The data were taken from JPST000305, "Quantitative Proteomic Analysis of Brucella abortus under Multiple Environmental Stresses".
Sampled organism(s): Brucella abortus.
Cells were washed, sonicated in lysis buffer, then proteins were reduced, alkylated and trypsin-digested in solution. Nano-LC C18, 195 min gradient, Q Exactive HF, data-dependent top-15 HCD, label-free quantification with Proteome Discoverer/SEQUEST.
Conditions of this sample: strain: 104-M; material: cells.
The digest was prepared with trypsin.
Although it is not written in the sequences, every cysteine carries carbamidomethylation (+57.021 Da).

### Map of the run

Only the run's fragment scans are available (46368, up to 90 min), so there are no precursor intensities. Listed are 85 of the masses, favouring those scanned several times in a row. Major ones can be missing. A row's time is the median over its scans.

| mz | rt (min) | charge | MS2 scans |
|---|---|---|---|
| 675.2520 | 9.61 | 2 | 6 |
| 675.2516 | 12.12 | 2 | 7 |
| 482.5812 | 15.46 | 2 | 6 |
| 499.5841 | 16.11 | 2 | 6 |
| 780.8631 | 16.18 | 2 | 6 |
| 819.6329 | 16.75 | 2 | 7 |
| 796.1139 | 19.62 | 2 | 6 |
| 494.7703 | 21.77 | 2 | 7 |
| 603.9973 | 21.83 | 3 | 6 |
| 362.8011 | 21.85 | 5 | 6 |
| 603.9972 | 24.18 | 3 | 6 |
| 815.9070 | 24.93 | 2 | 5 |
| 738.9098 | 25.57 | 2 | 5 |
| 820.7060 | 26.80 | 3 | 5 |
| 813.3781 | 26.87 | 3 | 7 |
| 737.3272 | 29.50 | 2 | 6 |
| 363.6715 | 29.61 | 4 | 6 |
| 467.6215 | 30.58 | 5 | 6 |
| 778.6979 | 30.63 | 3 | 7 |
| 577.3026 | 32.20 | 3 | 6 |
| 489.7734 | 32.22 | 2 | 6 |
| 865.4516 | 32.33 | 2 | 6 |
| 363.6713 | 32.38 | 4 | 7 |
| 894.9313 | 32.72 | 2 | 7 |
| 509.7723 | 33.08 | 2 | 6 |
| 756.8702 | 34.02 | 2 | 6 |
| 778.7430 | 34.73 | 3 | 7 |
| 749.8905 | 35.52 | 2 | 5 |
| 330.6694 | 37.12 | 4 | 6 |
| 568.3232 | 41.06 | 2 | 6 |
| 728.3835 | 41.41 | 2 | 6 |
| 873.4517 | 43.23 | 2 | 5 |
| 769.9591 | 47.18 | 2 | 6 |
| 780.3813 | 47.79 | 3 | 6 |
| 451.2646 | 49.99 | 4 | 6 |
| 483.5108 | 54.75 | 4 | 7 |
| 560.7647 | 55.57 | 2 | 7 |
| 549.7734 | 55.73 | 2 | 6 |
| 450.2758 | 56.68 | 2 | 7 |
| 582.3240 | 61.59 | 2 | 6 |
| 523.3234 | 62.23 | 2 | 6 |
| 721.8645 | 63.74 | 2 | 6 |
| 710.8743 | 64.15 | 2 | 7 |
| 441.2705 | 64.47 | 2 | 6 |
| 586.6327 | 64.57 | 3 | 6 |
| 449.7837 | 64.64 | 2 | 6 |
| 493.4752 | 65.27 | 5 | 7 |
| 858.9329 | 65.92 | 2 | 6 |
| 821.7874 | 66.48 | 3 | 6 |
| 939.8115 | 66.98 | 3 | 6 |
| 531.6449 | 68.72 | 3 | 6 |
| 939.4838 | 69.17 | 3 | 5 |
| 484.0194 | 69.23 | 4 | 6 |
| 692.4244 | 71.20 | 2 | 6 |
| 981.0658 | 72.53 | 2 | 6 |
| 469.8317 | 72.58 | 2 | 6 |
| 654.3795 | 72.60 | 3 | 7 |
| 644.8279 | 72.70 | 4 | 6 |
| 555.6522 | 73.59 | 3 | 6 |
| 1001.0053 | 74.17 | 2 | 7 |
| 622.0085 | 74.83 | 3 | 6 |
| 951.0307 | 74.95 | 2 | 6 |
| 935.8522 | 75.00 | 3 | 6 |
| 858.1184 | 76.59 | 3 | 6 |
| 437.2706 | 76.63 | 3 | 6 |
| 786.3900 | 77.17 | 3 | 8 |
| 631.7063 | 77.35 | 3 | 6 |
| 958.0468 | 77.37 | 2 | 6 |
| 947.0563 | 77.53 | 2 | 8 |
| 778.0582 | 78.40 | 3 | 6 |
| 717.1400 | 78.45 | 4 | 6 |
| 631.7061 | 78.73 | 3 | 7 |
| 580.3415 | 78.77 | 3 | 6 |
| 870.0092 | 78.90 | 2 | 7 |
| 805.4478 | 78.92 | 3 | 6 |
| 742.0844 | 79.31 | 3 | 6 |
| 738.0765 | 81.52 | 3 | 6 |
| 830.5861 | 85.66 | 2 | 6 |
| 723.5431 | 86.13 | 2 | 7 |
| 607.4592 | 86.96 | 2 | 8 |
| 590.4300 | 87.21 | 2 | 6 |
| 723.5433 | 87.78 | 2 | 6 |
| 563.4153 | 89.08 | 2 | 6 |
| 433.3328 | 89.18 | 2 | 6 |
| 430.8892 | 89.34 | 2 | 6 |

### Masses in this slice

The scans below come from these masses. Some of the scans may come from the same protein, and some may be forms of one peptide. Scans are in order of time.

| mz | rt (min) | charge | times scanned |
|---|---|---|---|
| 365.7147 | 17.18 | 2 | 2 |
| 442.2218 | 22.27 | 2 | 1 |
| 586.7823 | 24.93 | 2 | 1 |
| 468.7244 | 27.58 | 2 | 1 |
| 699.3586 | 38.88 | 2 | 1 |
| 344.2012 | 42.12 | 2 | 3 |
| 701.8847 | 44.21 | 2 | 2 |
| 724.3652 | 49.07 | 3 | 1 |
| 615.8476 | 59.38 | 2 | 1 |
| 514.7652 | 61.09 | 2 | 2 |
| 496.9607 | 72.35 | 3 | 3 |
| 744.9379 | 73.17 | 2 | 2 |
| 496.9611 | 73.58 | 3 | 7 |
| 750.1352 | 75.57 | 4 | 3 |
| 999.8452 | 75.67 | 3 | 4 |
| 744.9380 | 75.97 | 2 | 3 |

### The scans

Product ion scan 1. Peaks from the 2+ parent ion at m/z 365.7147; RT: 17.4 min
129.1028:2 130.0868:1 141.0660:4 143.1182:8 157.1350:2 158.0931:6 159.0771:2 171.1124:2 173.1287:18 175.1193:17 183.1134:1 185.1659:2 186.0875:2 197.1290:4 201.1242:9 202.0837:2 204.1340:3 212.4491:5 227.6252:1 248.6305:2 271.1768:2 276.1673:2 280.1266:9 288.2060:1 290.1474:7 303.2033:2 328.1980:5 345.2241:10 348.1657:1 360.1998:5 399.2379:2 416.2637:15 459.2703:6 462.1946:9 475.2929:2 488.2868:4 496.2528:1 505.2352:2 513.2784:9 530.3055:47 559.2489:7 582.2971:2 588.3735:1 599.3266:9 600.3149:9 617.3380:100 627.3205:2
Marked peaks:
y1 +R 175.1193
y2 +L 288.2060
y3 +G 345.2241
y4 +A 416.2637
y5 +N 530.3055
y6 +S 617.3380
b2 +IS 201.1242
y1-NH3 158.0931
y2-NH3 271.1768
y3-NH3 328.1980
y4-NH3 399.2379
y5-NH3 513.2784
y6-H2O 599.3266
y6-NH3 600.3149
b2-H2O 183.1134
a2 173.1287
int. GL-CO 143.1182
int. GL 171.1124
int. NA 186.0875
int. SN 202.0837
Proposed sequence: ISNAGLR (very strong, 99%)
From: Inosine-5'-monophosphate dehydrogenase (guaB, Q577G1)

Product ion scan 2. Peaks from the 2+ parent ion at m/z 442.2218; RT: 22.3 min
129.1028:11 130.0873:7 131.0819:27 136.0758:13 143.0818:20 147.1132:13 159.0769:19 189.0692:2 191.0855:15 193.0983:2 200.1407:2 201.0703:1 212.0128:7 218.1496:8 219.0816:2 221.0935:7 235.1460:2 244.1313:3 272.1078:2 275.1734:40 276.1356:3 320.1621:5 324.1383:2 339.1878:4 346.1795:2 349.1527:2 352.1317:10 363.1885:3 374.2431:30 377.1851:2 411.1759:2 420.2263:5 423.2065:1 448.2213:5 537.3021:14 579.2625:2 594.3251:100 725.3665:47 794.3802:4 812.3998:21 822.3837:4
Marked peaks:
y1 +K 147.1132
y2 +A 218.1496
y3 +G 275.1734
y4 +V 374.2431
y5 +Y 537.3021
y6 +G 594.3251
y7 +M 725.3665
y7++ 363.1885
y8 +S 812.3998
b2 +AS 159.0769
y1-H2O 129.1028
y1-NH3 130.0873
y2-H2O 200.1407
y8-H2O 794.3802
b3-H2O 272.1078
a2 131.0819
int. MG 189.0692
int. SM-CO 191.0855
int. GY-CO 193.0983
int. SM-H2O 201.0703
int. SM 219.0816
int. GY 221.0935
int. GYV 320.1621
int. MGY 352.1317
int. GYVG 377.1851
Imm-Y 136.0758
Proposed sequence: ASMGYVGAK (very strong, 99%)
From: Inosine-5'-monophosphate dehydrogenase (guaB, Q577G1)

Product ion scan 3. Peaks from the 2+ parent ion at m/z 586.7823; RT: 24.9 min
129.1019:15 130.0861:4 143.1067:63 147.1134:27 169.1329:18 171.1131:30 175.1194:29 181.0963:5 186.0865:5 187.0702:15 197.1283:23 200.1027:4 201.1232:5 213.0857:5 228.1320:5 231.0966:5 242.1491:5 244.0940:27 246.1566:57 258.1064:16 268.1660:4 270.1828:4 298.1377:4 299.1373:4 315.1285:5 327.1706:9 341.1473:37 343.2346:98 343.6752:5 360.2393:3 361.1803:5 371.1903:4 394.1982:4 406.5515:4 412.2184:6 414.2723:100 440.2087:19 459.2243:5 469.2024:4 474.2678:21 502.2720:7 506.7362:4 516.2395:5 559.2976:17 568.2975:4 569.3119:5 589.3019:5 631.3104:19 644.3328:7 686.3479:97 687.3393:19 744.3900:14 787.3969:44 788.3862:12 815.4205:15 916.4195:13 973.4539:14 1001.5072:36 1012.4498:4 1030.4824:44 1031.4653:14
Marked peaks:
y1 +R 175.1194
y2 +A 246.1566
y3 +D 361.1803
y4 +L 474.2678
y5 +D 589.3019
y6 +P 686.3479
y6++ 343.6752
y7 +T 787.3969
y7++ 394.1982
y9 +GE 973.4539
y10 +G 1030.4824
b3 +AAG 200.1027
y10-H2O++ 506.7362
b6-H2O 469.2024
int. AGG 186.0865
int. GGE 244.0940
int. AGGE 315.1285
Proposed sequence: AAGGETPDLDAR (very strong, 99%)
From: Release factor glutamine methyltransferase (hemK, Q57B23)

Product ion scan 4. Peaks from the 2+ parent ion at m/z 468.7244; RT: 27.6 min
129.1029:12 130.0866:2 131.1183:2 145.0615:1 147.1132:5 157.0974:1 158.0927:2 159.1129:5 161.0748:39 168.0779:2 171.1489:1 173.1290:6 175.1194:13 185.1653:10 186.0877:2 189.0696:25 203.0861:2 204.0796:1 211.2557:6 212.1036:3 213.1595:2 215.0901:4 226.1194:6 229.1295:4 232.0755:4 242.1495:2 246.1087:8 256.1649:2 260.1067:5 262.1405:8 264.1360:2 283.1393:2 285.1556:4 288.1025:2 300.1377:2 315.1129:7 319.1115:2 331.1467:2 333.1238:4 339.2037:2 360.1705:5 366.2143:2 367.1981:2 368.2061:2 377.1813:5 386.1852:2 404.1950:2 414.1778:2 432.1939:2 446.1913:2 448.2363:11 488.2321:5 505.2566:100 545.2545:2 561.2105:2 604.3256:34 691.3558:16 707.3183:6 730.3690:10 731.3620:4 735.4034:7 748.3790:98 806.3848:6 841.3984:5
Marked peaks:
y1 +R 175.1194
y4 +AMA 448.2363
y5 +G 505.2566
y6 +V 604.3256
y7 +S 691.3558
y8 +G 748.3790
b2 +GM 189.0696
b4 +GS 333.1238
b5 +V 432.1939
y1-NH3 158.0927
y2-NH3 229.1295
y3-NH3 360.1705
y5-NH3 488.2321
y8-H2O 730.3690
b4-H2O 315.1129
b5-H2O 414.1778
a2 161.0748
a5 404.1950
int. VG-CO 129.1029
int. GS 145.0615
int. VG 157.0974
int. AM 203.0861
int. GAM 260.1067
int. GAMA 331.1467
Proposed sequence: GMGSVGAMAR (very strong, 99%)
From: Inosine-5'-monophosphate dehydrogenase (guaB, Q577G1)

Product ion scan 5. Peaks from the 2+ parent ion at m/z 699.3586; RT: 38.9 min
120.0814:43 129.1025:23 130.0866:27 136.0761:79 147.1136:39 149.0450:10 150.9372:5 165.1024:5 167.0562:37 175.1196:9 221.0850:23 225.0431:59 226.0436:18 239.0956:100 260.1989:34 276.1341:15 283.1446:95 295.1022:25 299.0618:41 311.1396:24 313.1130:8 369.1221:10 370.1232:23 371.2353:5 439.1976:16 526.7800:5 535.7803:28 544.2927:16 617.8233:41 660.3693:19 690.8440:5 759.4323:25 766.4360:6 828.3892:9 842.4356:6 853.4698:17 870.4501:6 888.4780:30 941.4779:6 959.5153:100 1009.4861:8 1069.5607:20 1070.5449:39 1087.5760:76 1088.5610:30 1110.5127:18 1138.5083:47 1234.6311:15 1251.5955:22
Marked peaks:
y1 +K 147.1136
y2 +L 260.1989
y5 +RDE 660.3693
y6 +V 759.4323
y7 +E 888.4780
y8 +A 959.5153
y9 +Q 1087.5760
y9++ 544.2927
y10 +F 1234.6311
y10++ 617.8233
b2 +YF 311.1396
b3 +Q 439.1976
b8 1009.4861
b9 +E 1138.5083
b10 +L 1251.5955
y1-H2O 129.1025
y1-NH3 130.0866
y3-H2O 371.2353
y9-H2O 1069.5607
y9-NH3 1070.5449
y9-NH3++ 535.7803
a2 283.1446
prec-NH3++ 690.8440
int. FQ 276.1341
Imm-F 120.0814
Imm-Y 136.0761
Proposed sequence: YFQAEVRDELK (very strong, 99%)
From: Inosine-5'-monophosphate dehydrogenase (guaB, Q577G1)

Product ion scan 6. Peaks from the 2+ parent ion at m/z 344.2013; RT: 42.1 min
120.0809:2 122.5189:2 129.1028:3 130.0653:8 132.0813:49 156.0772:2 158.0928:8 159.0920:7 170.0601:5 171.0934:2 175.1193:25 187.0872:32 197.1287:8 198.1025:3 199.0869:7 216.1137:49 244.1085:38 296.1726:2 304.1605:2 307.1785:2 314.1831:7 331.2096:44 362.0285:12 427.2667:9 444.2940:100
Marked peaks: none made
Proposed sequence: no reliable match

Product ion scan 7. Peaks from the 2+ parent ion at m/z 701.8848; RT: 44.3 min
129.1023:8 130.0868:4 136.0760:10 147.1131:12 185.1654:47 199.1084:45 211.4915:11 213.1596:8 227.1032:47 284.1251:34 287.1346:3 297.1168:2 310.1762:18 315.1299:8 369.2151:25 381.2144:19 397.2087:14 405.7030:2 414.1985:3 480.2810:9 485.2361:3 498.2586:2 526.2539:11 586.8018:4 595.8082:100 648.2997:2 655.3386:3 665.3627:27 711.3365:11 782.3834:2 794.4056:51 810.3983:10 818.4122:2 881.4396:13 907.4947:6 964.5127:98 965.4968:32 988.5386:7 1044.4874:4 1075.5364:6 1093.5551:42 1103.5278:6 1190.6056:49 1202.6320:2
Marked peaks:
y1 +K 147.1131
y2 +Y 310.1762
y3 +A 381.2144
y4 +V 480.2810
y6 +GQ 665.3627
y7 +E 794.4056
y8 +I 907.4947
y9 +G 964.5127
y10 +E 1093.5551
y11 +P 1190.6056
y11++ 595.8082
b2 +LV 213.1596
y1-H2O 129.1023
y1-NH3 130.0868
y10-H2O 1075.5364
y11-H2O++ 586.8018
a2 185.1654
int. PE-CO 199.1084
int. PE 227.1032
int. PEG 284.1251
int. PEGI 397.2087
int. PEGIE 526.2539
Imm-Y 136.0760
Proposed sequence: LVPEGIEGQVAYK (very strong, 99%)
From: Inosine-5'-monophosphate dehydrogenase (guaB, Q577G1)
Likely also present: AQDVEAQLTATVR, 2+, precursor 701.37. Ions: b3 315.1299, b4 414.1985, y9 988.5386, y11 1202.6320

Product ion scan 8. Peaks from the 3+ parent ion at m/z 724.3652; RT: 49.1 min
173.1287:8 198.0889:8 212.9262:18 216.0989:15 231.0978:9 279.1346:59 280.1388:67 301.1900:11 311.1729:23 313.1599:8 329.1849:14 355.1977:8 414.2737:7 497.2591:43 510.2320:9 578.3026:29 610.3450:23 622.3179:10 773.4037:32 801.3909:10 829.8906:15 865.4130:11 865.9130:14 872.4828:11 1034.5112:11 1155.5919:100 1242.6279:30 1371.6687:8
Marked peaks:
y4 497.2591
y5 +L 610.3450
y6 +Y 773.4037
y7 +V 872.4828
y10 +PGE 1155.5919
y10++ 578.3026
y11 +S 1242.6279
y12 +E 1371.6687
y14++ +TE 801.3909
y15++ +G 829.8906
y16++ +A 865.4130
b3 +AGS 216.0989
b4 +L 329.1849
b3-H2O 198.0889
b4-H2O 311.1729
a4 301.1900
int. TE 231.0978
y16++ iso1 865.9130
Proposed sequence: AGSLLAGTEESPGEVYLHQGR (very strong, 99%)
From: Inosine-5'-monophosphate dehydrogenase (guaB, Q577G1)

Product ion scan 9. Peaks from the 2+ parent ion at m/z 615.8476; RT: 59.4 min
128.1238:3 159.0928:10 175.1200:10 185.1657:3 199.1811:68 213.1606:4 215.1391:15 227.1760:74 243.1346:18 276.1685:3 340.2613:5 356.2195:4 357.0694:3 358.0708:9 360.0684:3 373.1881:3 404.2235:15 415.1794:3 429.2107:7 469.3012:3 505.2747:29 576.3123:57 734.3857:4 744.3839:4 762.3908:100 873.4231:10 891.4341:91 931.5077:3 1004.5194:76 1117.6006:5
Marked peaks:
y1 +R 175.1200
y2 +T 276.1685
y4 +GA 404.2235
y5 +T 505.2747
y6 +A 576.3123
y7 +W 762.3908
y8 +E 891.4341
y9 +I 1004.5194
y10 +L 1117.6006
b2 +LL 227.1760
b3 +I 340.2613
b4 +E 469.3012
y7-H2O 744.3839
y7-NH3++ 373.1881
y8-H2O 873.4231
a2 199.1811
int. IE-CO 215.1391
int. IE 243.1346
int. LIE 356.2195
Imm-W 159.0928
Proposed sequence: LLIEWATGATR (very strong, 99%)
From: Release factor glutamine methyltransferase (hemK, Q57B23)

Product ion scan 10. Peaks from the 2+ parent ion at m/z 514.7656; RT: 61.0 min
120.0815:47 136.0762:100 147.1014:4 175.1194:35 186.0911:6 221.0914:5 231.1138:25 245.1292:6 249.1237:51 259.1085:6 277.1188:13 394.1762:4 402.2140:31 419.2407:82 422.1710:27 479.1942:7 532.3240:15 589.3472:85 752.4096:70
Marked peaks:
y1 +R 175.1194
y3 +PF 419.2407
y4 +L 532.3240
y5 +G 589.3472
y6 +Y 752.4096
b2 +EF 277.1188
y3-NH3 402.2140
b2-H2O 259.1085
b3-H2O 422.1710
b4-H2O 479.1942
a2 249.1237
int. YG 221.0914
int. PF 245.1292
Imm-F 120.0815
Imm-Y 136.0762
Proposed sequence: EFYGLPFR (very strong, 99%)
From: Release factor glutamine methyltransferase (hemK, Q57B23)

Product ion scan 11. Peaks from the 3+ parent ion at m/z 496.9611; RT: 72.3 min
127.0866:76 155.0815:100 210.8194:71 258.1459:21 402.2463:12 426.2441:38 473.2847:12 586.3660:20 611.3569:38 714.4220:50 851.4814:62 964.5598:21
Marked peaks:
y4 402.2463
y5 +A 473.2847
y6 +L 586.3660
y7 +Q 714.4220
y8 +H 851.4814
y8++ 426.2441
y9 +L 964.5598
y12++ +SAV 611.3569
b2 +GP 155.0815
a2 127.0866
int. SAV 258.1459
Proposed sequence: GPISAVLHQLAGGLR (very strong, 99%)
From: Inosine-5'-monophosphate dehydrogenase (guaB, Q577G1)

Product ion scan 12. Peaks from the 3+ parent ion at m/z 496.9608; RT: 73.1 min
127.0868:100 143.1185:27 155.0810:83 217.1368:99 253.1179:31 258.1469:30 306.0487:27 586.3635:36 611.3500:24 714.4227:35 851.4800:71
The same precursor as scan 11. The peaks in common include that scan's b2, y6, y7, y8 and y12++.
Marked peaks:
y6 586.3635
y7 +Q 714.4227
y8 +H 851.4800
y12++ 611.3500
b2 +GP 155.0810
a2 127.0868
Proposed sequence: GPISAVLHQLAGGLR (strong, 90%)
From: Inosine-5'-monophosphate dehydrogenase (guaB, Q577G1)

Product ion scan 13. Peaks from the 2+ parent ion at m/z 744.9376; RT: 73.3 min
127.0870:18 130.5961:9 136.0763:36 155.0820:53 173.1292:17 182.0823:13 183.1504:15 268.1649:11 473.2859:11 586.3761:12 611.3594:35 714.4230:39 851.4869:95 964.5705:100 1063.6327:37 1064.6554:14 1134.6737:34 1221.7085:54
Same neutral mass as scan 12, at another charge and at about the same time. Recurring here: that scan's b2, y6, y7, y8 and y12++.
Marked peaks:
y5 473.2859
y6 +L 586.3761
y7 +Q 714.4230
y8 +H 851.4869
y9 +L 964.5705
y10 +V 1063.6327
y11 +A 1134.6737
y12 +S 1221.7085
y12++ 611.3594
b2 +GP 155.0820
b3 +I 268.1649
a2 127.0870
Proposed sequence: GPISAVLHQLAGGLR (very strong, 99%)
From: Inosine-5'-monophosphate dehydrogenase (guaB, Q577G1)

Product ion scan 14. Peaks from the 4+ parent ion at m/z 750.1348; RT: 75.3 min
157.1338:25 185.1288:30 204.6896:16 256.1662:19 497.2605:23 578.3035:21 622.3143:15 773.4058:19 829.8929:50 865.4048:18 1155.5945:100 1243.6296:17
Against scan 8, this peptide measures about 826.44 Da heavier. Recurring here: scan 8's y4, y6, y10, y10++, y15++ and y16++.
Marked peaks:
y4 497.2605
y6 +YL 773.4058
y10 1155.5945
y10++ 578.3035
y15++ 829.8929
y16++ +A 865.4048
b2 +AL 185.1288
b3 +A 256.1662
a2 157.1338
Proposed sequence: ALAAGAVAAMAGSLLAGTEESPGEVYLHQGR (weak, 60%)
From: Inosine-5'-monophosphate dehydrogenase (guaB, Q577G1), if the peptide is right

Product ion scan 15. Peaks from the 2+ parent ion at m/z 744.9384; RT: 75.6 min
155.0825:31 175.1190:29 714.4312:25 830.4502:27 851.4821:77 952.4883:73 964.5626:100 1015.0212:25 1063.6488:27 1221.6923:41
Same neutral mass as scan 11, at another charge, but 3 min later. The peaks in common include that scan's b2, y7, y8 and y9.
Marked peaks:
y1 +R 175.1190
y7 714.4312
y8 +H 851.4821
y9 +L 964.5626
y10 +V 1063.6488
y12 +SA 1221.6923
b2 +GP 155.0825
Proposed sequence: GPISAVLHQLAGGLR (very strong, 99%)
From: Inosine-5'-monophosphate dehydrogenase (guaB, Q577G1)

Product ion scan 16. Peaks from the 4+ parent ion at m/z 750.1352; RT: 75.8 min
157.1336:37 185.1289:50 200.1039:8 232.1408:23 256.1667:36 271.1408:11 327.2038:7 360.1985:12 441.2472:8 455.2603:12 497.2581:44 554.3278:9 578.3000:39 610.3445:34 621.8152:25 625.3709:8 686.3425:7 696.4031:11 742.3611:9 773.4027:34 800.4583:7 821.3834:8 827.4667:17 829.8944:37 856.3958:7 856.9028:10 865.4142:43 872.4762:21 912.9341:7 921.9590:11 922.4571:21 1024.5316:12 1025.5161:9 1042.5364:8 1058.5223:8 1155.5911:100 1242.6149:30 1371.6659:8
Compared with scan 8, this peptide measures about 826.44 Da heavier. The peaks in common include that scan's y6, y7, y10, y10++, y11, y12, y15++ and y16++. Shifted by that mass: that scan's b3 to 1042.5364 (b13 here).
Marked peaks:
y2 +GR 232.1408
y3 +Q 360.1985
y4 +H 497.2581
y5 +L 610.3445
y6 +Y 773.4027
y7 +V 872.4762
y9 +GE 1058.5223
y10 +P 1155.5911
y10++ 578.3000
y11 +S 1242.6149
y11++ 621.8152
y12 +E 1371.6659
y12++ 686.3425
y15++ +GTE 829.8944
y16++ +A 865.4142
y17++ +L 921.9590
b2 +AL 185.1289
b3 +A 256.1667
b4 +A 327.2038
b6 +GA 455.2603
b7 +V 554.3278
b8 +A 625.3709
b9 +A 696.4031
b13 1042.5364
y15-NH3++ 821.3834
y16-H2O++ 856.3958
y16-NH3++ 856.9028
y17-H2O++ 912.9341
b13-H2O 1024.5316
a2 157.1336
int. AAG 200.1039
int. AAGA 271.1408
y17++ iso1 922.4571
Proposed sequence: ALAAGAVAAMAGSLLAGTEESPGEVYLHQGR (very strong, 99%)
From: Inosine-5'-monophosphate dehydrogenase (guaB, Q577G1)

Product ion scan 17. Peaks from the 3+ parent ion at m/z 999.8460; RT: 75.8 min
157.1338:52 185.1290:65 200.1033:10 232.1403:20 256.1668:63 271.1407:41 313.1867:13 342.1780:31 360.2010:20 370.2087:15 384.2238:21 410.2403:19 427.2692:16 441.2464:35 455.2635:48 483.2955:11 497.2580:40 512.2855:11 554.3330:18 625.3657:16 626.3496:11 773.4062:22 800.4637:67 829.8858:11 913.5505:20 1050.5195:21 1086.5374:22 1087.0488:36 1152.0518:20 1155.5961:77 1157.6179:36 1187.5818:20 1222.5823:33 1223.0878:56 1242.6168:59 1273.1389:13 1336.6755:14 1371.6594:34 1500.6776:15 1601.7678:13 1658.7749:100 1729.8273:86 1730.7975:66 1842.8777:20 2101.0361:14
Same neutral mass as scan 16, at another charge and at about the same time. The peaks in common include scan 16's b8, y2, y3, y4, y6, y11, y12 and y15++.
Marked peaks:
y2 +GR 232.1403
y3 +Q 360.2010
y4 +H 497.2580
y6 +YL 773.4062
y11 1242.6168
y12 +E 1371.6594
y14 +TE 1601.7678
y15 +G 1658.7749
y15++ 829.8858
y16 +A 1729.8273
y17 +L 1842.8777
y20++ +GSL 1050.5195
y24++ 1222.5823
b2 +AL 185.1290
b3 +A 256.1668
b5 +AG 384.2238
b6 +A 455.2635
b7 +V 554.3330
b8 +A 625.3657
b14 1155.5961
a2 157.1338
a6 427.2692
int. AAG 200.1033
int. AAGA 271.1407
int. LAAG 313.1867
y24++ iso1 1223.0878
Proposed sequence: ALAAGAVAAMAGSLLAGTEESPGEVYLHQGR (very strong, 99%)
From: Inosine-5'-monophosphate dehydrogenase (guaB, Q577G1)

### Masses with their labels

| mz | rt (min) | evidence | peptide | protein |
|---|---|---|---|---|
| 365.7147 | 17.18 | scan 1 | ISNAGLR | guaB |
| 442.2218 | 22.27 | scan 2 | ASMGYVGAK | guaB |
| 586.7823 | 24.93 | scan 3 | AAGGETPDLDAR | hemK |
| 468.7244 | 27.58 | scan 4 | GMGSVGAMAR | guaB |
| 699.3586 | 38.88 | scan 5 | YFQAEVRDELK | guaB |
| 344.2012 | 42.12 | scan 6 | unlabelled | - |
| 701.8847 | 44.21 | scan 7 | LVPEGIEGQVAYK | guaB |
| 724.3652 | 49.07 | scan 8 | AGSLLAGTEESPGEVYLHQGR | guaB |
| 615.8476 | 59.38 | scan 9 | LLIEWATGATR | hemK |
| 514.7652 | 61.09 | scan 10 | EFYGLPFR | hemK |
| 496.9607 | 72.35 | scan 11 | GPISAVLHQLAGGLR | guaB |
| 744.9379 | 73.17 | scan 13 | GPISAVLHQLAGGLR | guaB |
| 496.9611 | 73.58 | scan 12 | GPISAVLHQLAGGLR | guaB |
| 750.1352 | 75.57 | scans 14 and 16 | ALAAGAVAAMAGSLLAGTEESPGEVYLHQGR | guaB |
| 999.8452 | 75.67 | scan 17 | ALAAGAVAAMAGSLLAGTEESPGEVYLHQGR | guaB |
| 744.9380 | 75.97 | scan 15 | GPISAVLHQLAGGLR | guaB |

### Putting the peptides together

- Scans 1, 2, 4, 5, 7, 8, 11, 12, 13, 15, 16 and 17: 8 peptides of Inosine-5'-monophosphate dehydrogenase (guaB, Q577G1). These scans cover residues 358-388, 395-404, 410-457 and 471-477 of its 497 residues. Scan 14 may belong here too.
- Scans 3, 9 and 10: 3 peptides of Release factor glutamine methyltransferase (hemK, Q57B23). These scans cover residues 17-39 and 79-86 of its 290 residues.